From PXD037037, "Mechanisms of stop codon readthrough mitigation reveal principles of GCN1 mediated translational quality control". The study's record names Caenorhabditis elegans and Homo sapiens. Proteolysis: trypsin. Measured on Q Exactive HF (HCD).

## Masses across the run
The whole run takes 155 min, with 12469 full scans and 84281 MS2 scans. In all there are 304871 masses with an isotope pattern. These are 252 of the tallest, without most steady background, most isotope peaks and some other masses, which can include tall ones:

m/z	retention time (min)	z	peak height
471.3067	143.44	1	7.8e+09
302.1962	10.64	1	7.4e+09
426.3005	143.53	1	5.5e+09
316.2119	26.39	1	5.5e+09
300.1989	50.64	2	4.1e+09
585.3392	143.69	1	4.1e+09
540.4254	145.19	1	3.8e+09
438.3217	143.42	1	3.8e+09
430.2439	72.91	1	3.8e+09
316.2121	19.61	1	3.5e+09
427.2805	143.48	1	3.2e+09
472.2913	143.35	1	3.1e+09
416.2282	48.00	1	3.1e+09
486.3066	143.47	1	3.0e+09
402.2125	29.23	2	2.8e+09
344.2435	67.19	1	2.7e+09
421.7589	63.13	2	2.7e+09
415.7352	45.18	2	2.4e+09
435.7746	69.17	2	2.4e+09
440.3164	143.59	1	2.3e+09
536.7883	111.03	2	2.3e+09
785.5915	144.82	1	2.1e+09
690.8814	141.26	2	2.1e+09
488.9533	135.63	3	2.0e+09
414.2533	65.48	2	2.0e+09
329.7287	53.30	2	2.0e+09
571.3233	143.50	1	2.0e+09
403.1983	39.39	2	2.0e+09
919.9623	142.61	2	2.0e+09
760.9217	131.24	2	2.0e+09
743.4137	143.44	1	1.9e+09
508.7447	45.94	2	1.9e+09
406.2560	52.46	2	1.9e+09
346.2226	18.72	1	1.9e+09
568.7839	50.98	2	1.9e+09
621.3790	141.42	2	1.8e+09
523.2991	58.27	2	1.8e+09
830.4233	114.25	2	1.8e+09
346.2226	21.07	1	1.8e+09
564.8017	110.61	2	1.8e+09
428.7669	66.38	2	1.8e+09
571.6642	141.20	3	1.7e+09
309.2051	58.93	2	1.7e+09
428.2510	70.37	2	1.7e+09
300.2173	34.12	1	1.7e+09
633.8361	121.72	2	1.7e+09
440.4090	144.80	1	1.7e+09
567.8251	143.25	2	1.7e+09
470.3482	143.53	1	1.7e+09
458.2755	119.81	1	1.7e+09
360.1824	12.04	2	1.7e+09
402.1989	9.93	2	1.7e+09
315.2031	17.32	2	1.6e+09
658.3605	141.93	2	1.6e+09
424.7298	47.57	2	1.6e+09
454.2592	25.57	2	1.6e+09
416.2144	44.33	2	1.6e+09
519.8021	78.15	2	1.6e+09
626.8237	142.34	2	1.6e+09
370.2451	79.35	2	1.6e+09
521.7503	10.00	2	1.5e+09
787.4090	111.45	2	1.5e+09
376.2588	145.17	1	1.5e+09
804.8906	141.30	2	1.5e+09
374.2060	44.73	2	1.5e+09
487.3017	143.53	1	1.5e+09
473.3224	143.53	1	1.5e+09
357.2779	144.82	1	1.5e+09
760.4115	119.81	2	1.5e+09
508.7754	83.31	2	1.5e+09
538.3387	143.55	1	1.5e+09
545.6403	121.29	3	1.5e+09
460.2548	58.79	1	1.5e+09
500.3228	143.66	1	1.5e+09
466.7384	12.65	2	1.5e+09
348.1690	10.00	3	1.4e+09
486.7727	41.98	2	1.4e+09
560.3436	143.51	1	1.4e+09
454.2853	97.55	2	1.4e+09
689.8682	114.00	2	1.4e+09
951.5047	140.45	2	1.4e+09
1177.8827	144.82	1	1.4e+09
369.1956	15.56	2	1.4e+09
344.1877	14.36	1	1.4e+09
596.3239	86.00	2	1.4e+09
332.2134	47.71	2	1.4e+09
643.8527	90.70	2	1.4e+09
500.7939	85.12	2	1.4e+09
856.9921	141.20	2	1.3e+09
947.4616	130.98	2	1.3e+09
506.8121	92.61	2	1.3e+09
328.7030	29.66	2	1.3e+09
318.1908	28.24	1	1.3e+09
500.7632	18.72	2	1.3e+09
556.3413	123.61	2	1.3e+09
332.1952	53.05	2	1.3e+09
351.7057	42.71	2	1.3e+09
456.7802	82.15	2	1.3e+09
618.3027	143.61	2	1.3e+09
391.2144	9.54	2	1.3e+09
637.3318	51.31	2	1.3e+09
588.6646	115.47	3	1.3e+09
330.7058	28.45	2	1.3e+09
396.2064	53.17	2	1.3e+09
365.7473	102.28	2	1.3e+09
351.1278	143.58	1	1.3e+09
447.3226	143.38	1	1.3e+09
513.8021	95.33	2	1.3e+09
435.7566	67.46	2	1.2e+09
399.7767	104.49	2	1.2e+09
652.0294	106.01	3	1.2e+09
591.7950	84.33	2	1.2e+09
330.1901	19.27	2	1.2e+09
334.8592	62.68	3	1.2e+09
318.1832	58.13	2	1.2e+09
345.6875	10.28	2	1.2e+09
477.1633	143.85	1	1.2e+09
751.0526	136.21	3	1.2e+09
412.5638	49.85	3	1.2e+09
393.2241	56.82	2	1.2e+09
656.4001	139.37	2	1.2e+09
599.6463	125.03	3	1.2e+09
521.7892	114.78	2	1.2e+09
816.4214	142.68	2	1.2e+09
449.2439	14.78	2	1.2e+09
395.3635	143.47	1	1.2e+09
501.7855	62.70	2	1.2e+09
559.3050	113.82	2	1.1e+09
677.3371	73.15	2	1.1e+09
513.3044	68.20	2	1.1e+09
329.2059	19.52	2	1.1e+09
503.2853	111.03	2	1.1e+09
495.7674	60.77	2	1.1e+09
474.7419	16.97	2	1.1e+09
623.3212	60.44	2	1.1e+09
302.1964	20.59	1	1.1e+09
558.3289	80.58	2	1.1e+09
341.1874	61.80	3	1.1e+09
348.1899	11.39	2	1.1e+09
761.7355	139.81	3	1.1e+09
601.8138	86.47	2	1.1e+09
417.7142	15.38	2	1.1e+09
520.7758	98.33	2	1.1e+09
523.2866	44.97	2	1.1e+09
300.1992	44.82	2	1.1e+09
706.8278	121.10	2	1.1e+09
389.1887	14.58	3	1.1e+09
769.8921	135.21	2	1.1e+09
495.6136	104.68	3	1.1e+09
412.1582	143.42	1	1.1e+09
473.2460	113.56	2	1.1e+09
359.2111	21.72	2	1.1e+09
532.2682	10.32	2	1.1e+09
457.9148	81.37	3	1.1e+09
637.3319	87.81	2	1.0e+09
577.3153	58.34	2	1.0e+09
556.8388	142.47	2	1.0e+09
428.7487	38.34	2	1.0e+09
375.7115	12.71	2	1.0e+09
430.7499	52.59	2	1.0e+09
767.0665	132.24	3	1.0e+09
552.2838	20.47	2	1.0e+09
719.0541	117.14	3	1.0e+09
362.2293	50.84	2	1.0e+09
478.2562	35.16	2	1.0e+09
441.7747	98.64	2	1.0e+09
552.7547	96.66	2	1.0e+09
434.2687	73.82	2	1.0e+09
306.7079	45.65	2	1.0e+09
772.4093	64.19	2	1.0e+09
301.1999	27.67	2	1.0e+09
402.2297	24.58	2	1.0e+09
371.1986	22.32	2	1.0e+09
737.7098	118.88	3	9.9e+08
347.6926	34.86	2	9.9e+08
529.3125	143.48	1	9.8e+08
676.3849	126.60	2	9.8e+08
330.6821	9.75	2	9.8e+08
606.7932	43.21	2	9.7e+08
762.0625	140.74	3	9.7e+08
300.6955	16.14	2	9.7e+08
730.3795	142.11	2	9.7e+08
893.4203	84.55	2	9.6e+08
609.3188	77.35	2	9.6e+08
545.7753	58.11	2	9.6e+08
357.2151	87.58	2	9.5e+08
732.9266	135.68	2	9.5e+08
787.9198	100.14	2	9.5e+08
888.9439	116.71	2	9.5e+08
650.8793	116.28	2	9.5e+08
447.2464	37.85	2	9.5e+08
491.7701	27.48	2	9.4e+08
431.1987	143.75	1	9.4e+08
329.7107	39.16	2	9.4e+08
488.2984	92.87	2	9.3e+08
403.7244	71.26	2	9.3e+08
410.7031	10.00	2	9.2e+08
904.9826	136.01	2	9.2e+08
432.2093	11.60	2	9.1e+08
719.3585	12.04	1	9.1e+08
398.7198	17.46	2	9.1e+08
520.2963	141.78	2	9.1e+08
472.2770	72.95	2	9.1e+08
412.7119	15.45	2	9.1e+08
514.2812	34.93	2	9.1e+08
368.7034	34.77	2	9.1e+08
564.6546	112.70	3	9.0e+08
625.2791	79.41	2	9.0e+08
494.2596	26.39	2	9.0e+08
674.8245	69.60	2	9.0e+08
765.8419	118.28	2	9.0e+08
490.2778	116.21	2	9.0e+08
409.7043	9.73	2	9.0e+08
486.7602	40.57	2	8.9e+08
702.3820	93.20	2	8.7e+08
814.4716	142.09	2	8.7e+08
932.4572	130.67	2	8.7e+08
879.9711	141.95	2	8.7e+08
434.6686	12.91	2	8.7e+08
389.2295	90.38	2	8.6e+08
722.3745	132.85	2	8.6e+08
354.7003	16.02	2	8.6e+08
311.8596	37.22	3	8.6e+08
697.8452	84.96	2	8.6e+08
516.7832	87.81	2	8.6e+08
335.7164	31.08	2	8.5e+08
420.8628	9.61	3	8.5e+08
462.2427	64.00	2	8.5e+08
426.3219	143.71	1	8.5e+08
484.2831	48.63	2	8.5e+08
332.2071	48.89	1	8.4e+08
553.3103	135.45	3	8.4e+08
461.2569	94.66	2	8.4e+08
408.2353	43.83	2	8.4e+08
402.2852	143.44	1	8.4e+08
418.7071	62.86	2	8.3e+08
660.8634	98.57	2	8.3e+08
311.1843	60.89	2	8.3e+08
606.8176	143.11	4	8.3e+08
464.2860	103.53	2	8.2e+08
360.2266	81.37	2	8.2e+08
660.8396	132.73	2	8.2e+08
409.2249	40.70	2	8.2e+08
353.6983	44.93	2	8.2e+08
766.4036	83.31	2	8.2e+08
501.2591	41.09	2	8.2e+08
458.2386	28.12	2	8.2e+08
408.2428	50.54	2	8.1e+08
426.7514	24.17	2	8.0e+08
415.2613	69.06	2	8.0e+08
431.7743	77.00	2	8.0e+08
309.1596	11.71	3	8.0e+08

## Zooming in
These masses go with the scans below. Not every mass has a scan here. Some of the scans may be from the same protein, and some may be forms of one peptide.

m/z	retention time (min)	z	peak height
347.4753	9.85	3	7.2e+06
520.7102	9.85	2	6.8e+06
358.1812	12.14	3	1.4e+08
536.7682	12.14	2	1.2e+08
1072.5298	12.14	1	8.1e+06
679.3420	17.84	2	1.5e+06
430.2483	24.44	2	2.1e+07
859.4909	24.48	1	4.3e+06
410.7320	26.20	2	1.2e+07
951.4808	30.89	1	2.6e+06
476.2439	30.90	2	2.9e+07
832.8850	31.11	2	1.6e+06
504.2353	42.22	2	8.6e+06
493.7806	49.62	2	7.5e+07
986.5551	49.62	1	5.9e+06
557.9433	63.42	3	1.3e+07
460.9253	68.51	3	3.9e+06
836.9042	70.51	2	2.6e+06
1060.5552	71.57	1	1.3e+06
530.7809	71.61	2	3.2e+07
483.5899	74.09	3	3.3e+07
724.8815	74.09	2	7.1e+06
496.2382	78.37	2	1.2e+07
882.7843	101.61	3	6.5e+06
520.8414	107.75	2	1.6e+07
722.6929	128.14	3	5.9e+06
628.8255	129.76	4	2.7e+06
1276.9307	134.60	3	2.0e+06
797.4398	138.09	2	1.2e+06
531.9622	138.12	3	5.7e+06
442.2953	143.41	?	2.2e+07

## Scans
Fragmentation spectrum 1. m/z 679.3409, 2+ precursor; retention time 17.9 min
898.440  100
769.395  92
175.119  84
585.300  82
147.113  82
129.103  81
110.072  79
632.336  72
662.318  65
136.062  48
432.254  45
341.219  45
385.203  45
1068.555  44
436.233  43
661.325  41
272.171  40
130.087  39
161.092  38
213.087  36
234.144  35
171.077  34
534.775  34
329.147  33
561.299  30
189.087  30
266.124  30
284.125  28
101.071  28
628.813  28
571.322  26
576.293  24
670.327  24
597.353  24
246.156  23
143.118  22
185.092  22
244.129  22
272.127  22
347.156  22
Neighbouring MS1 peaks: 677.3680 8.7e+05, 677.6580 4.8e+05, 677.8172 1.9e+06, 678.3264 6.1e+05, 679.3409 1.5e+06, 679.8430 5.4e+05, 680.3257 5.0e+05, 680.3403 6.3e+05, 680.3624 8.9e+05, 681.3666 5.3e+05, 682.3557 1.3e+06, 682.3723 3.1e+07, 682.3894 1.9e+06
Fragment matches: y1 +R 175.119, y2 +A 246.156, y3 +K(+58.01) 432.254, y4 +E 561.299, y5 +A 632.336, y6 +H 769.395, y6 2+ 385.203, y7 +E 898.440, y9 2+ +GI 534.775, y10 2+ +T 585.300, y11 2+ +S 628.813, b2 +TS 189.087, b4 +TG 347.156, y10-H2O 2+ 576.293, b2-H2O 171.077, b3-H2O 272.127, b4-H2O 329.147, a2 161.092, imm H 110.072
Peptide call: TSTGIEHAEK(+58.01)AR
Probability: 0.75
Also possible: none
From: NADH dehydrogenase [ubiquinone] flavoprotein 3, mitochondrial (nduv-3, Q95XG6), if the peptide is right

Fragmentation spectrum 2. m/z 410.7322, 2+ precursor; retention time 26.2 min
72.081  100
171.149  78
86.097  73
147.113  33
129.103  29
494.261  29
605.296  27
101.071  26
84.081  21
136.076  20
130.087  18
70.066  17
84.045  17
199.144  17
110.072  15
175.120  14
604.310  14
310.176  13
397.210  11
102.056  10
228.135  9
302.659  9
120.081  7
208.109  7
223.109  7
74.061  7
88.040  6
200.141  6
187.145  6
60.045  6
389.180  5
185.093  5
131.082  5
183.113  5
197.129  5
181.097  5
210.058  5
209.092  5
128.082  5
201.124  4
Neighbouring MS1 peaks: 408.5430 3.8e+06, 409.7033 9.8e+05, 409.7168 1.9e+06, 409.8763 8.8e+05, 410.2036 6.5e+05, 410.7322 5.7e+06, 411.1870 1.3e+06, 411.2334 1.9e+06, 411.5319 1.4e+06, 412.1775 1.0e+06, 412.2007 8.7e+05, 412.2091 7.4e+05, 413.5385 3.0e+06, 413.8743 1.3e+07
Fragment matches: y1 +K 147.113, y2 +Y 310.176, y3 +S 397.210, y4 +P 494.261, b2 +VV 199.144, y1-H2O 129.103, y1-NH3 130.087, y5-H2O 604.310, y5-NH3 605.296, y5-H2O 2+ 302.659, a2 171.149, internal PS 185.093, internal VQ-CO 200.141, internal VQ 228.135, imm S 60.045, imm P 70.066, imm V 72.081, imm Q-NH3 84.045, imm K-NH3 84.081, imm Q 101.071, imm Y 136.076
Peptide call: VVQPSYK
Probability: 0.99
Also possible: none
From: NADH dehydrogenase [ubiquinone] flavoprotein 3, mitochondrial (nduv-3, Q95XG6)

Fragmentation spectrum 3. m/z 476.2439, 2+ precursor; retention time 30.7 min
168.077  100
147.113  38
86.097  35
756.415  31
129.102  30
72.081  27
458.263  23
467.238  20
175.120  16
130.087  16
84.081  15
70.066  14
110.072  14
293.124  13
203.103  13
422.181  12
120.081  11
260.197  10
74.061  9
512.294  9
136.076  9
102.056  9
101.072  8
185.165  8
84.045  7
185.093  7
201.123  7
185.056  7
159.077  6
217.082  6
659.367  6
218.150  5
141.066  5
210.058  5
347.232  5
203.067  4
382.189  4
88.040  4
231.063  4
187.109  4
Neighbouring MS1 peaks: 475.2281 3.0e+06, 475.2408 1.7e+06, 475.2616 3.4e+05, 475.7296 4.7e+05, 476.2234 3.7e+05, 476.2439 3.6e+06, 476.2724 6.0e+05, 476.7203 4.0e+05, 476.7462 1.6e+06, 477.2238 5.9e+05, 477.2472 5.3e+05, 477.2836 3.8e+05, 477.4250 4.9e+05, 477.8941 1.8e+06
Fragment matches: y1 +K 147.113, y2 +A 218.150, y1-H2O 129.102, y1-NH3 130.087, y2-NH3 201.123, a1 74.061, a2 203.103, parent-H2O 2+ 467.238, imm V 72.081, imm E-H2O 84.045, imm K-NH3 84.081, imm Q 101.072, imm E 102.056, imm F 120.081
Peptide call: TEQEFVAK
Probability: 0.90
Also possible: none
From: Vitelline membrane outer layer protein 1 (CELE_Y57G11A.2, G5EBG1)

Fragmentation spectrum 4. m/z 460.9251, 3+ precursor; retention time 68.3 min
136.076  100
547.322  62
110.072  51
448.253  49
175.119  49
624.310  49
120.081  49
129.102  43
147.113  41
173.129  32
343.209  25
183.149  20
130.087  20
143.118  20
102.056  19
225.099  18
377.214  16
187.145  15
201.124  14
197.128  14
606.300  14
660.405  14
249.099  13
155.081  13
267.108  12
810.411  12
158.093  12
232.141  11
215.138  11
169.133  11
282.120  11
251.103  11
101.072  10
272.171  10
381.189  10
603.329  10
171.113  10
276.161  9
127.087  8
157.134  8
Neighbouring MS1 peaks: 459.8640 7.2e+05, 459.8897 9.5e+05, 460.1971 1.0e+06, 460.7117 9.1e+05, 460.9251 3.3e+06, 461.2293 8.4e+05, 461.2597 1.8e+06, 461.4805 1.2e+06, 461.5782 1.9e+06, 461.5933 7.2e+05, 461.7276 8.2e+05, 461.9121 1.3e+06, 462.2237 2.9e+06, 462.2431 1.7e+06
Fragment matches: y1 +R 175.119, y3 +TT 377.214, y4 +A 448.253, y5 +V 547.322, y6 +I 660.405, b2 +SH 225.099, b3 +G 282.120, b4 +V 381.189, b7 +SVG 624.310, y1-NH3 158.093, b7-H2O 606.300, imm H 110.072
Peptide call: SHGVSVGPIVATTR
Probability: 0.99
Also possible: none
From: Emerin homolog 1 (emr-1, O01971)

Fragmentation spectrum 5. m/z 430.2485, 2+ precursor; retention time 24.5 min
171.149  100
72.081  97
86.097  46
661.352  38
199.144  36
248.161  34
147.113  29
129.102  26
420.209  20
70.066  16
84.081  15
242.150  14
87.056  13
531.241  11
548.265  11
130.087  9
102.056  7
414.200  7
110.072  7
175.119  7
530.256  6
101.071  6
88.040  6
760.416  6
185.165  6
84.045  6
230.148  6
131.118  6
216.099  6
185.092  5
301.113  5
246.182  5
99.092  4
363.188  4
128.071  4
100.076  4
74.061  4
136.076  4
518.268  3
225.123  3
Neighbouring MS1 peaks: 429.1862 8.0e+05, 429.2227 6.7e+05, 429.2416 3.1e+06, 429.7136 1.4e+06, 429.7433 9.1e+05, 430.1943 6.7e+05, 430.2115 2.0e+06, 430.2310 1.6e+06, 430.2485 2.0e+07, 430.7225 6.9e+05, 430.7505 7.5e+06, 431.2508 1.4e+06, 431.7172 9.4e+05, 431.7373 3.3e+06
Fragment matches: y1 +K 147.113, y2 +T 248.161, y3 +D 363.188, y4 +G 420.209, y5 +Q 548.265, y6 +L 661.352, y7 +V 760.416, b2 +VV 199.144, y1-H2O 129.102, y1-NH3 130.087, y2-H2O 230.148, y5-H2O 530.256, y5-NH3 531.241, a2 171.149, internal LQ 242.150, internal QGD 301.113, internal LQGD 414.200, imm V 72.081, imm T 74.061, imm Q-NH3 84.045, imm K-NH3 84.081, imm L/I 86.097, imm D 88.040, imm Q 101.071
Peptide call: VVLQGDTK
Probability: 0.99
Also possible: none
From: Vitelline membrane outer layer protein 1 (CELE_Y57G11A.2, G5EBG1)

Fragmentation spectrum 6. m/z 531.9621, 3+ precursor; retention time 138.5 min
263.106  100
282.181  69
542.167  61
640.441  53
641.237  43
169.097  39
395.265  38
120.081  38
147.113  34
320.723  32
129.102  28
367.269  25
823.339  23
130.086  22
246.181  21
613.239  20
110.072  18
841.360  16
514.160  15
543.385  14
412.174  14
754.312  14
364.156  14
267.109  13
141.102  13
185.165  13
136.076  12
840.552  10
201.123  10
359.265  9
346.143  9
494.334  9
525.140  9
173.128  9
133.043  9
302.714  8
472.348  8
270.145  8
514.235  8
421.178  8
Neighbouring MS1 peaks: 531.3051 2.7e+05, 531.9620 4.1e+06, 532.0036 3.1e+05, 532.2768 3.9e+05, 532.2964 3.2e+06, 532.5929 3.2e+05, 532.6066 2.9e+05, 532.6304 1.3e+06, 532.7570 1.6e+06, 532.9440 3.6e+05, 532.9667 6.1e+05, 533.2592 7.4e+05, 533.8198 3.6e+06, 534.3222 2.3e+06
Fragment matches: y1 +K 147.113, y2 +V 246.181, y3 +I 359.265, y4 +L 472.348, y5 +A 543.385, y6 +P 640.441, y6 2+ 320.723, y8 +SL 840.552, b4 542.167, b5 +V 641.237, b6 +I 754.312, b7 +S 841.360, b7 2+ 421.178, y1-H2O 129.102, y1-NH3 130.086, b7-H2O 823.339, b7-H2O 2+ 412.174, a1 133.043, a5 613.239, internal PA-CO 141.102, internal PA 169.097, internal IS-CO 173.128, internal IS 201.123, internal EH 267.109, internal LPA 282.181, internal LPAL 395.265, internal PALIV 494.334, imm H 110.072
Peptide call: C(+57.02)DEHVISLPALIVK
Probability: 0.99
Also possible: none
From: Vitelline membrane outer layer protein 1 (CELE_Y57G11A.2, G5EBG1)

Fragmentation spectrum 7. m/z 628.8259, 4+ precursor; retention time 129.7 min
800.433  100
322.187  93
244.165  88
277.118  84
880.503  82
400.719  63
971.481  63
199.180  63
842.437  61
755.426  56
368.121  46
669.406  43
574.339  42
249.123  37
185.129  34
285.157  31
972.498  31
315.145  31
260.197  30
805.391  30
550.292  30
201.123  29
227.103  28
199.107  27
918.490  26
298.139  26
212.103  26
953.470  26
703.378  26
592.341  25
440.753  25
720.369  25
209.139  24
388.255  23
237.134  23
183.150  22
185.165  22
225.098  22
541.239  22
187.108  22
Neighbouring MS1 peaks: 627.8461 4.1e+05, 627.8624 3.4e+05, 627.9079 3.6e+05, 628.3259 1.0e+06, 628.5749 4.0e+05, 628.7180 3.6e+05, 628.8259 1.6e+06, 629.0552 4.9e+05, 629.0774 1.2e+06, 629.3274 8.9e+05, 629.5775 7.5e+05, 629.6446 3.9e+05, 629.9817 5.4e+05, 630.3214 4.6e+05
Fragment matches: y2 +PK 244.165, y7 755.426, y8 +Y 918.490, b7 805.391, a2 199.180
Peptide call: LLN(+0.98)HDPNPIDDHVIYPAELTPK
Probability: 0.30
Also possible: LLNHDPN(+0.98)PIDDHVIYPAELTPK [0.30]
From: Histidine phosphatase family protein (acp-6, Q9GUF2), if the peptide is right

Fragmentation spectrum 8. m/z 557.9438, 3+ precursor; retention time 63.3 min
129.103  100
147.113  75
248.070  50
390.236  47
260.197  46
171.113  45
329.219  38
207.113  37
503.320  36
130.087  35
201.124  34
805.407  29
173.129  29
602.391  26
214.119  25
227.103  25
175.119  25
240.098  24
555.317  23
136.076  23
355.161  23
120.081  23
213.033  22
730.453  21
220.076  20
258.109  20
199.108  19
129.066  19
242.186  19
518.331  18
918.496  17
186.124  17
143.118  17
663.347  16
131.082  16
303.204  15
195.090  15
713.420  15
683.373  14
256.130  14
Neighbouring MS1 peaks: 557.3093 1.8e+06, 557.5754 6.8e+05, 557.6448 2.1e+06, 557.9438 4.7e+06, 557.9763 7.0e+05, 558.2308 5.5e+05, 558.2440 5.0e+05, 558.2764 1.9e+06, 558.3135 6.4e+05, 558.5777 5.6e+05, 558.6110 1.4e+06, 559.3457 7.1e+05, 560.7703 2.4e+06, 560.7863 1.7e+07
Fragment matches: y1 +K 147.113, y2 +L 260.197, y8 805.407, y9 +L 918.496, y13 2+ 663.347, b2 +SC(+57.02) 248.070, y1-H2O 129.103, y1-NH3 130.087, a2 220.076
Peptide call: SC(+57.02)VNVGHLGQSSADLK
Probability: 0.90
Also possible: none
From: Ribosomal L1 domain-containing protein (CELE_F53F4.11, Q20720)
Probable co-eluting peptide: KLSPEQQEQVISGVK [z=3] - b2 242.186, y3 303.204, b3 329.219, y4 390.236, y5 503.320, b5 555.317, y6 602.391, b6 683.373

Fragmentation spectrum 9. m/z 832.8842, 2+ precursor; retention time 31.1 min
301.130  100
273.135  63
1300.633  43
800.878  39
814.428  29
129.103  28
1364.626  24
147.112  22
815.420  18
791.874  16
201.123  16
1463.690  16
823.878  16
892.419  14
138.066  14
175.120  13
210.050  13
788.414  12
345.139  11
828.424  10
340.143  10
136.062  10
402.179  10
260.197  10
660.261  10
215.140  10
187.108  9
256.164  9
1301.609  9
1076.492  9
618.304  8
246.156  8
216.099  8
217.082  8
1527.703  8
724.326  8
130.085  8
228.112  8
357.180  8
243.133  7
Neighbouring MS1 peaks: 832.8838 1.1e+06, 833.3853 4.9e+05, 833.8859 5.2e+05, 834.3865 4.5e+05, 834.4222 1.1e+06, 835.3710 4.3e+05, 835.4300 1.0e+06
Fragment matches: y1 +K 147.112, y7 892.419, y11 1364.626, y12 +Y 1527.703, b2 +HY 301.130, b3 +T 402.179, b5 +EE 660.261, y1-H2O 129.103, y1-NH3 130.085, y7-CH4SO 828.424, y11-CH4SO 1300.633, a2 273.135, parent-CH4SO 2+ 800.878, parent-H2O 2+ 823.878
Peptide call: HYTEEISEEM(+15.99)RPK
Probability: 0.99
Also possible: none
From: 39S ribosomal protein L30, mitochondrial (mrpl-30, Q9UA63)

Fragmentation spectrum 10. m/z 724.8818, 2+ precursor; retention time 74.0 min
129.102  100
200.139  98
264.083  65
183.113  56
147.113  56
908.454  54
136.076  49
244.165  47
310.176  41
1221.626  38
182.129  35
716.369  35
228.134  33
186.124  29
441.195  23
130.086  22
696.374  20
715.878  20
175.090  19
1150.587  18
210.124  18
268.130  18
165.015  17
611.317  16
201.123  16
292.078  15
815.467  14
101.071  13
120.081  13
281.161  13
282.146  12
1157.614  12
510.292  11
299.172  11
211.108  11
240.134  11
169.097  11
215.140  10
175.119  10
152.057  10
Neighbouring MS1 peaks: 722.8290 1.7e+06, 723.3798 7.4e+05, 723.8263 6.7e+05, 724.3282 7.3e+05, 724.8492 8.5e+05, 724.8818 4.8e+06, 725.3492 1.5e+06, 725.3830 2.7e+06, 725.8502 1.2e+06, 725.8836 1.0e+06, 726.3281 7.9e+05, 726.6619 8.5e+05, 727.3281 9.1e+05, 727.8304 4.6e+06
Fragment matches: y1 +K 147.113, y2 +Y 310.176, y4 +SL 510.292, y5 +W 696.374, y7 +PD 908.454, y10 +GGK 1150.587, y11 +A 1221.626, y11 2+ 611.317, b2 +QV 228.134, b3 +A 299.172, y1-H2O 129.102, y1-NH3 130.086, b2-H2O 210.124, b2-NH3 211.108, b3-H2O 281.161, b3-NH3 282.146, a1 101.071, a2 200.139, parent-H2O 2+ 715.878, parent-NH3 2+ 716.369, internal SL-H2O 183.113, internal GK 186.124, internal SL 201.123, imm Y 136.076
Peptide call: QVAGGKPDWSLYK
Probability: 0.99
Also possible: none
From: NADH dehydrogenase [ubiquinone] flavoprotein 3, mitochondrial (nduv-3, Q95XG6)

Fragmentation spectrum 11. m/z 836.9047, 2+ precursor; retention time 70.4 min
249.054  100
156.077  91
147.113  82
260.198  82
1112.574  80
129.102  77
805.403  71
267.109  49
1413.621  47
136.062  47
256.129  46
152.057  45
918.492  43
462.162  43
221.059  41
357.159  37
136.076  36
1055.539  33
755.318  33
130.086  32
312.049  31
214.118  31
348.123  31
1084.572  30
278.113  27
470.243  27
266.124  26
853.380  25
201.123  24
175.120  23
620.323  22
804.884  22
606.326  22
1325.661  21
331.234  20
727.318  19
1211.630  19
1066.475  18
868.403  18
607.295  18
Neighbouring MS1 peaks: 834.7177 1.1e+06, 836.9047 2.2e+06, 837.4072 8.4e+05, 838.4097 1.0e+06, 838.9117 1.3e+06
Fragment matches: -
Peptide call: no confident match

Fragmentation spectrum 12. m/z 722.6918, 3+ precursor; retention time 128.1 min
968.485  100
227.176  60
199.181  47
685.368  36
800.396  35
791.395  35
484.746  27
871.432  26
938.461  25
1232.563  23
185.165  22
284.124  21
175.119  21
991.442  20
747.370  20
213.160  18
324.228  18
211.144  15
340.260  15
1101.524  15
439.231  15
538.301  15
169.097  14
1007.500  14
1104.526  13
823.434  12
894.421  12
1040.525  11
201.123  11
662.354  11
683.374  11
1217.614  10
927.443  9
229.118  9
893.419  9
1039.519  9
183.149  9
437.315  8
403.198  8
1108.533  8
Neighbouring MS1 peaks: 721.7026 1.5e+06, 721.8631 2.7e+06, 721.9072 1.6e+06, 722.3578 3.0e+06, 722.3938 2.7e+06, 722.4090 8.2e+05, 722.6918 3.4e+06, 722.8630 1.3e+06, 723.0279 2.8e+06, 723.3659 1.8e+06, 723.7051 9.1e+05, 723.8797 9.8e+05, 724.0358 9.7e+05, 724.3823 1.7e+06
Fragment matches: y1 +R 175.119, y3 +YT 439.231, y4 +V 538.301, y5 +F 685.368, y6 +D 800.396, y7 +A 871.432, y8 +P 968.485, y8 2+ 484.746, y9 +A 1039.519, b5 662.354, b6 +E 791.395, b7 +F 938.461, b3-H2O 403.198, b9-H2O 1108.533, internal AP 169.097, internal PAD 284.124, y9 iso1 1040.525
Peptide call: KYEQLEFSTAPADFVYTR as its M+1 isotope
Probability: 0.99
Also possible: none
From: Vitelline membrane outer layer protein 1 (CELE_Y57G11A.2, G5EBG1)

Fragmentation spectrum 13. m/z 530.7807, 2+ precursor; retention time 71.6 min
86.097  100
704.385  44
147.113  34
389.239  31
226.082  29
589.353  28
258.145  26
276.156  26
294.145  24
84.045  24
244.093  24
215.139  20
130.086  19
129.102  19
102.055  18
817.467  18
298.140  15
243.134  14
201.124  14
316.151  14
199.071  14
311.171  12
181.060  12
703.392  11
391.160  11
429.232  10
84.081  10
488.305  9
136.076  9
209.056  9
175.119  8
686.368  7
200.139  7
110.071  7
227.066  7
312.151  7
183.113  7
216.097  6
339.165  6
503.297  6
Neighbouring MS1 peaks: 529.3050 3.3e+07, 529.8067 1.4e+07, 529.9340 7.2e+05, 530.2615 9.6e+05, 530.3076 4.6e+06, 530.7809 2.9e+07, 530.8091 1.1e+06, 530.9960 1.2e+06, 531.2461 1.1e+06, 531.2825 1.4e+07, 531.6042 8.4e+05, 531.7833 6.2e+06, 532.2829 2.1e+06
Fragment matches: y1 +K 147.113, y2 +E 276.156, y3 +L 389.239, y4 +V 488.305, y5 +T 589.353, y6 +D 704.385, y7 +I 817.467, b2 +EN 244.093, y1-H2O 129.102, y1-NH3 130.086, y2-H2O 258.145, y6-H2O 686.368, b2-H2O 226.082, b2-NH3 227.066, b3-H2O 339.165, a1 102.055, a2 216.097, internal TV-H2O 183.113, internal TV 201.124, internal LE-CO 215.139, internal LE 243.134, internal DTV-H2O 298.140, internal DTV 316.151, internal IDTV 429.232, imm E-H2O 84.045, imm K-NH3 84.081, imm L/I 86.097
Peptide call: ENIDTVLEK
Probability: 0.99
Also possible: none
From: Ribosomal L1 domain-containing protein (CELE_F53F4.11, Q20720)

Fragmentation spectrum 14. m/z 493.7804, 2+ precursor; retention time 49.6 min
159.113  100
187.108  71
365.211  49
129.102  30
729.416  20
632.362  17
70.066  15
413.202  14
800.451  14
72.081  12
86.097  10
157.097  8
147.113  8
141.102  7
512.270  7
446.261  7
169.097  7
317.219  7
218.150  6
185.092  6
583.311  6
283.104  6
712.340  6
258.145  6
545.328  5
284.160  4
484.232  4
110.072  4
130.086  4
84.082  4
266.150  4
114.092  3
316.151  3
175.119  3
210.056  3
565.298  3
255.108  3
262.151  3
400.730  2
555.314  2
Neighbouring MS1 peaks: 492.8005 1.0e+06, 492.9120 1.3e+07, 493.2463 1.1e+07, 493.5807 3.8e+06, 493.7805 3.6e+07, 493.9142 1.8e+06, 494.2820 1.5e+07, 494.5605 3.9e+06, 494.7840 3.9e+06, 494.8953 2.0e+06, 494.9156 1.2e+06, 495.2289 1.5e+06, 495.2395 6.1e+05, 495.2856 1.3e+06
Fragment matches: y1 +K 147.113, y2 +A 218.150, y3 +V 317.219, y4 +E 446.261, y5 +V 545.328, y6 +S 632.362, y7 +P 729.416, y7 2+ 365.211, y8 +A 800.451, y8 2+ 400.730, b2 +SV 187.108, b3 +A 258.145, y1-H2O 129.102, y1-NH3 130.086, b2-H2O 169.097, a2 159.113, internal PS-CO 157.097, internal PS 185.092, internal PSV-H2O 266.150, internal PSV 284.160, internal SVE 316.151, internal PSVE 413.202, internal PSVEV 512.270, internal PSVEVA 583.311, imm P 70.066, imm V 72.081, imm K-NH3 84.082
Peptide call: SVAPSVEVAK
Probability: 0.99
Also possible: none
From: Ribosomal L1 domain-containing protein (CELE_F53F4.11, Q20720)

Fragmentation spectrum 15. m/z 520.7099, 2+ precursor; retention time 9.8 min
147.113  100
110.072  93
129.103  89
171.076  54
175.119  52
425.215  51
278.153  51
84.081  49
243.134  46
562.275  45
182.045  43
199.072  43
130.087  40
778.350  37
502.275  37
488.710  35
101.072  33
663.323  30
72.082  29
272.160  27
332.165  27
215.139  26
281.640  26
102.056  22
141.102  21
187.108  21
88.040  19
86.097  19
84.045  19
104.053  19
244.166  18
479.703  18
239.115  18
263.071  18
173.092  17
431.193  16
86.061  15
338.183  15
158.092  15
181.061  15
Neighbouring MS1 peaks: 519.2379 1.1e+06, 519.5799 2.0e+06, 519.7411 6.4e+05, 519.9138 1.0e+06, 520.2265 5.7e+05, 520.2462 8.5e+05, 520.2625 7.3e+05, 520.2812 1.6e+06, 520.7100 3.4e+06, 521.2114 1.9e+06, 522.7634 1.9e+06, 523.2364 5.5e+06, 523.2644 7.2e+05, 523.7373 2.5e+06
Fragment matches: y1 +R 175.119, y2 +Y 338.183, y3 +S 425.215, y4 +H 562.275, y4 2+ 281.640, y5 +T 663.323, y5 2+ 332.165, y6 +D 778.350, b2 +DM(+15.99) 263.071, y1-NH3 158.092, b2-CH4SO 199.072, a1 88.040, parent-CH4SO 2+ 488.710, imm M 104.053, imm H 110.072
Peptide call: DM(+15.99)DTHSYR
Probability: 0.99
Also possible: none
From: Probable methylmalonate-semialdehyde/malonate-semialdehyde dehydrogenase [acylating], mitochondrial (alh-8, P52713)

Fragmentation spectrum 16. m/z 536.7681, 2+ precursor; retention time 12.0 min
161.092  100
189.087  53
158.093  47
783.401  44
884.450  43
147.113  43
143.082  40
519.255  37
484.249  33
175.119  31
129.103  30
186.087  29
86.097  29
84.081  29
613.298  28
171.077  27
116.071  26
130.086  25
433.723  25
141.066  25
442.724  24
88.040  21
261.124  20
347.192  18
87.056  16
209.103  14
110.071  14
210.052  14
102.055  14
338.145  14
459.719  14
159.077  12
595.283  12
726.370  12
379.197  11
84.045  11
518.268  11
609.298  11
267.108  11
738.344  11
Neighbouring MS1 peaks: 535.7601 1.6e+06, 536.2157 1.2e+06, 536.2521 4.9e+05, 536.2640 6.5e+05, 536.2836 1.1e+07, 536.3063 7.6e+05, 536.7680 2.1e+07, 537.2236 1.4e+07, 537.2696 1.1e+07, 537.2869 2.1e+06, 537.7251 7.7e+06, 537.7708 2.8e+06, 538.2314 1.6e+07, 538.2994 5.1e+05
Fragment matches: y1 +K 147.113, y3 +AE 347.192, y4 +H 484.249, y5 +E 613.298, y6 +I 726.370, y7 +G 783.401, y8 +T 884.450, y8 2+ 442.724, b2 +TS 189.087, y1-H2O 129.103, y1-NH3 130.086, y5-H2O 595.283, y8-H2O 2+ 433.723, b2-H2O 171.077, a2 161.092, internal TG-H2O 141.066, internal TG 159.077, internal HA 209.103, internal EH 267.108, internal EHA 338.145, imm E-H2O 84.045, imm K-NH3 84.081, imm L/I 86.097, imm E 102.055, imm H 110.071
Peptide call: TSTGIEHAEK
Probability: 0.99
Also possible: none
From: NADH dehydrogenase [ubiquinone] flavoprotein 3, mitochondrial (nduv-3, Q95XG6)

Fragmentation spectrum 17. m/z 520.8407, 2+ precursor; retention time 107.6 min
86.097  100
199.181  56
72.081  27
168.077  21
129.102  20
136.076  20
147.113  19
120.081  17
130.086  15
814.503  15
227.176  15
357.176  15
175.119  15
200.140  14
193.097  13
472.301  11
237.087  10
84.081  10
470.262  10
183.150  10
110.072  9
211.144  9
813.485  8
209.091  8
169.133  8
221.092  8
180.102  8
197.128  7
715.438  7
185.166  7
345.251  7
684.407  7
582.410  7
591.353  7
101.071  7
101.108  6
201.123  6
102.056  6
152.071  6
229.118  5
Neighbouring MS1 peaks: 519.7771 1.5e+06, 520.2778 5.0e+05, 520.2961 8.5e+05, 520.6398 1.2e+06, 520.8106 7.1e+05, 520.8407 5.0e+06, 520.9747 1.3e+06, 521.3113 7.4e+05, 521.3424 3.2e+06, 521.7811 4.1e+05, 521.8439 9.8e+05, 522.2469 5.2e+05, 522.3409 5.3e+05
Fragment matches: y1 +K 147.113, y3 +VV 345.251, y6 +EQI 715.438, y7 +V 814.503, b2 +LI 227.176, y1-H2O 129.102, y1-NH3 130.086, a2 199.181, internal VE-CO 201.123, internal VE 229.118, internal VEQ 357.176, internal IVEQ 470.262, imm V 72.081, imm K-NH3 84.081, imm L/I 86.097, imm Q 101.071, imm K 101.108, imm E 102.056
Peptide call: LIVEQIVVK
Probability: 0.70
Also possible: none
From: Vitelline membrane outer layer protein 1 (CELE_Y57G11A.2, G5EBG1), if the peptide is right

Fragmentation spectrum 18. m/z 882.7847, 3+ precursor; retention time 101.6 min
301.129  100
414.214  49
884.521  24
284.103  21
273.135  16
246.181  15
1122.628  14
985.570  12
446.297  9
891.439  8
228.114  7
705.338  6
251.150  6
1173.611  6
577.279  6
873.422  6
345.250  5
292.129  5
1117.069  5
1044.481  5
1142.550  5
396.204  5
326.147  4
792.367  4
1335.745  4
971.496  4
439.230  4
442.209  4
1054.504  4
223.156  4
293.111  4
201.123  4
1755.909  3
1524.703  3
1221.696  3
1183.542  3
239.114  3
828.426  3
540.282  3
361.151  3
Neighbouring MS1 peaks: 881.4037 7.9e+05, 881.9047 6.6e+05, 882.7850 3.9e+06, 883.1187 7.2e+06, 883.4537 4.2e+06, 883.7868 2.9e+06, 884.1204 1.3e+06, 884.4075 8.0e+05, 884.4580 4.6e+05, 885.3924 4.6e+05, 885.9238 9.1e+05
Fragment matches: y2 +VK 246.181, y3 +V 345.250, y4 +T 446.297, y8 884.521, y9 +T 985.570, y10 +H 1122.628, y11 +V 1221.696, y12 +N 1335.745, y15 +YEQ 1755.909, y17 2+ +SV 971.496, y19 2+ +YQ 1117.069, y20 2+ +L 1173.611, y21 3+ +H 828.426, b2 +YH 301.129, b3 +L 414.214, b4 +Y 577.279, b5 +Q 705.338, b6 +S 792.367, b7 +V 891.439, b8 +Y 1054.504, b9 +E 1183.542, b12 +QNV 1524.703, b17 2+ 1044.481, b3-H2O 396.204, b7-H2O 873.422, b19-H2O 2+ 1142.550, a2 273.135, internal TV 201.123, internal HL-CO 223.156, internal HT 239.114, internal HL 251.150, internal YQ 292.129, internal YE 293.111, internal PNN 326.147, internal PNNI 439.230, internal PNNIT 540.282
Peptide call: YHLYQSVYEQNVHTPNNITVVK
Probability: 0.99
Also possible: none
From: 39S ribosomal protein L30, mitochondrial (mrpl-30, Q9UA63)

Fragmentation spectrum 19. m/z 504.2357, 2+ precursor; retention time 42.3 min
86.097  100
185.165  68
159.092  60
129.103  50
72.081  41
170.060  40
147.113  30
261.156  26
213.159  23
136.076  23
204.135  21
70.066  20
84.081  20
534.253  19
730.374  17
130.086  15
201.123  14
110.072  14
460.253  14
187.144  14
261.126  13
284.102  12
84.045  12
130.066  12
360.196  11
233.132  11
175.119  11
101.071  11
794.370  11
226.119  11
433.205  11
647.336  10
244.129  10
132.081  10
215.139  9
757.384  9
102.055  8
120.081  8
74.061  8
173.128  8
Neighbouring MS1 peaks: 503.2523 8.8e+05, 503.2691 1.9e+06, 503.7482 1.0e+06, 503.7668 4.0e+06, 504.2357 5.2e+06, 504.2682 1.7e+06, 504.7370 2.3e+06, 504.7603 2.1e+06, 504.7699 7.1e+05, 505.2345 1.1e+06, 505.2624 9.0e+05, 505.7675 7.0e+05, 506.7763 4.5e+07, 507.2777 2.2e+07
Fragment matches: y1 +K 147.113, y2 +G 204.135, y1-H2O 129.103, y1-NH3 130.086, y7-CH4SO 757.384, b2-NH3 284.102, imm E-H2O 84.045, imm K-NH3 84.081, imm L/I 86.097, imm E 102.055, imm W 159.092
Peptide call: WNM(+15.99)ENLGK
Probability: 0.90
Also possible: none
From: Histidine phosphatase family protein (acp-6, Q9GUF2)

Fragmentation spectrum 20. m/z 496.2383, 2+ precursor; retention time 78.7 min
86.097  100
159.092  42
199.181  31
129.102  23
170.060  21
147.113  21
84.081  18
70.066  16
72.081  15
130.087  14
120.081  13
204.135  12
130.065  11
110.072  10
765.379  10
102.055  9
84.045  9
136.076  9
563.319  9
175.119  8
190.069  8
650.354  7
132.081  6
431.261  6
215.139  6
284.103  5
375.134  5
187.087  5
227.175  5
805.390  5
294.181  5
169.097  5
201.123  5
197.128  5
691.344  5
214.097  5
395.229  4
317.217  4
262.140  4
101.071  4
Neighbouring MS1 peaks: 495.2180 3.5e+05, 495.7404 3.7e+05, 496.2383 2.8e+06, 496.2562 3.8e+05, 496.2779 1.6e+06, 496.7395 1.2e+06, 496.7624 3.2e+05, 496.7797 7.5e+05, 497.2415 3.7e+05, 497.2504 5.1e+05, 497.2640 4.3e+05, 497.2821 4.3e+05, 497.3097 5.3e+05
Fragment matches: y1 +K 147.113, y2 +G 204.135, y3 +L 317.217, y4 +N 431.261, y6 +ME 691.344, y7 +N 805.390, y1-H2O 129.102, y1-NH3 130.087, b2-NH3 284.103, internal NME 375.134, imm E-H2O 84.045, imm K-NH3 84.081, imm L/I 86.097, imm E 102.055, imm W 159.092
Peptide call: WNMENLGK
Probability: 0.99
Also possible: none
From: Histidine phosphatase family protein (acp-6, Q9GUF2)

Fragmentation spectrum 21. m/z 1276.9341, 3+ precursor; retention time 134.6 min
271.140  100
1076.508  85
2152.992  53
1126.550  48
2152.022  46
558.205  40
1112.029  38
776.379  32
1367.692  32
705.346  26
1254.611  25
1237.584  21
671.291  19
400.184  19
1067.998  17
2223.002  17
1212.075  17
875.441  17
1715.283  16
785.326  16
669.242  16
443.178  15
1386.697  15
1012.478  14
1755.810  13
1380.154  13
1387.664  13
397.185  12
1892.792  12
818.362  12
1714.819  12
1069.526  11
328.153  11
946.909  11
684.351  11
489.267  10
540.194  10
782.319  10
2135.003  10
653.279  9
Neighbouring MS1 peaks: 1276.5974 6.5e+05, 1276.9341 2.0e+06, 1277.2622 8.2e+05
Fragment matches: y4 489.267, y6 +SE 705.346, y7 +A 776.379, y8 +V 875.441, y10 +GH 1069.526, y11 +G 1126.550, y12 +Q 1254.611, y13 +I 1367.692, y13 2+ 684.351, y20 2152.022, y20 2+ 1076.508, y21 2+ +A 1112.029, y23 2+ +SL 1212.075, y32 2+ 1714.819, b3 +NGV 271.140, b4 +E 400.184, y12-NH3 1237.584, y20-NH3 2135.003, y20-NH3 2+ 1067.998, internal EPT 328.153, internal PNGQ 397.185, internal PTED 443.178, internal PTEDD 558.205, internal PTEDDI 671.291
Peptide call: NGVEPTEDDIFSTSLAPNGQC(+57.02)EVIQGGHVASENDLK as its M+1 isotope
Probability: 0.90
Also possible: none
From: 39S ribosomal protein L30, mitochondrial (mrpl-30, Q9UA63)

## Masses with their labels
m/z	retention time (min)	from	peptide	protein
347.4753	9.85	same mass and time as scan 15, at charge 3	DM(+15.99)DTHSYR	alh-8
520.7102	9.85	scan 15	DM(+15.99)DTHSYR	alh-8
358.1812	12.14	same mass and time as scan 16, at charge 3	TSTGIEHAEK	nduv-3
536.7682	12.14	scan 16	TSTGIEHAEK	nduv-3
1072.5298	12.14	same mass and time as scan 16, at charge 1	TSTGIEHAEK	nduv-3
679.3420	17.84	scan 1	TSTGIEHAEK(+58.01)AR (uncertain)	nduv-3, if the peptide is right
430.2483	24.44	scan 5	VVLQGDTK	Vitelline membrane outer layer protein 1 (G5EBG1)
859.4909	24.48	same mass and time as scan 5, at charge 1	VVLQGDTK	Vitelline membrane outer layer protein 1 (G5EBG1)
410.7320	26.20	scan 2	VVQPSYK	nduv-3
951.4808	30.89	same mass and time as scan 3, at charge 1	TEQEFVAK	Vitelline membrane outer layer protein 1 (G5EBG1)
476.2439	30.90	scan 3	TEQEFVAK	Vitelline membrane outer layer protein 1 (G5EBG1)
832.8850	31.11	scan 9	HYTEEISEEM(+15.99)RPK	mrpl-30
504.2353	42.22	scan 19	WNM(+15.99)ENLGK	acp-6
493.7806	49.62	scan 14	SVAPSVEVAK	Ribosomal L1 domain-containing protein (Q20720)
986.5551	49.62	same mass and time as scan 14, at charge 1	SVAPSVEVAK	Ribosomal L1 domain-containing protein (Q20720)
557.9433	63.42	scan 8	SC(+57.02)VNVGHLGQSSADLK	Ribosomal L1 domain-containing protein (Q20720)
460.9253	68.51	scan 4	SHGVSVGPIVATTR	emr-1
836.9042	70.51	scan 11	unlabelled	-
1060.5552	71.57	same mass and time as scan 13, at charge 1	ENIDTVLEK	Ribosomal L1 domain-containing protein (Q20720)
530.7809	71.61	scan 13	ENIDTVLEK	Ribosomal L1 domain-containing protein (Q20720)
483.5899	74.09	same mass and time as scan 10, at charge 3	QVAGGKPDWSLYK	nduv-3
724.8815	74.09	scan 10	QVAGGKPDWSLYK	nduv-3
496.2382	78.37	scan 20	WNMENLGK	acp-6
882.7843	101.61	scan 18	YHLYQSVYEQNVHTPNNITVVK	mrpl-30
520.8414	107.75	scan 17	LIVEQIVVK (uncertain)	Vitelline membrane outer layer protein 1 (G5EBG1), if the peptide is right
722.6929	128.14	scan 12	KYEQLEFSTAPADFVYTR as its M+1 isotope	Vitelline membrane outer layer protein 1 (G5EBG1)
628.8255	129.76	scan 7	LLN(+0.98)HDPNPIDDHVIYPAELTPK (only a guess)	acp-6, if the peptide is right
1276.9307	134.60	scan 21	NGVEPTEDDIFSTSLAPNGQC(+57.02)EVIQGGHVASENDLK as its M+1 isotope	mrpl-30
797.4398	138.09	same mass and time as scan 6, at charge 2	C(+57.02)DEHVISLPALIVK	Vitelline membrane outer layer protein 1 (G5EBG1)
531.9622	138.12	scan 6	C(+57.02)DEHVISLPALIVK	Vitelline membrane outer layer protein 1 (G5EBG1)
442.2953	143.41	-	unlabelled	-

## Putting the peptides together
- Scans 2, 10 and 16: 3 peptides of NADH dehydrogenase [ubiquinone] flavoprotein 3, mitochondrial (nduv-3, Q95XG6). These scans cover residues 19-28, 31-43 and 67-73 of its 83 residues. Scan 1 may belong here too.
- Scans 3, 5, 6 and 12: 4 peptides of Vitelline membrane outer layer protein 1 (CELE_Y57G11A.2, G5EBG1). These scans cover residues 144-151, 244-251, 260-277 and 625-638 of its 640 residues. Scan 17 may belong here too.
- Scans 8, 13 and 14: 3 peptides of Ribosomal L1 domain-containing protein (CELE_F53F4.11, Q20720). These scans cover residues 121-130 and 363-387 of its 543 residues.
- Scans 9, 18 and 21: 3 peptides of 39S ribosomal protein L30, mitochondrial (mrpl-30, Q9UA63). These scans cover residues 42-54, 121-156 and 176-197 of its 197 residues.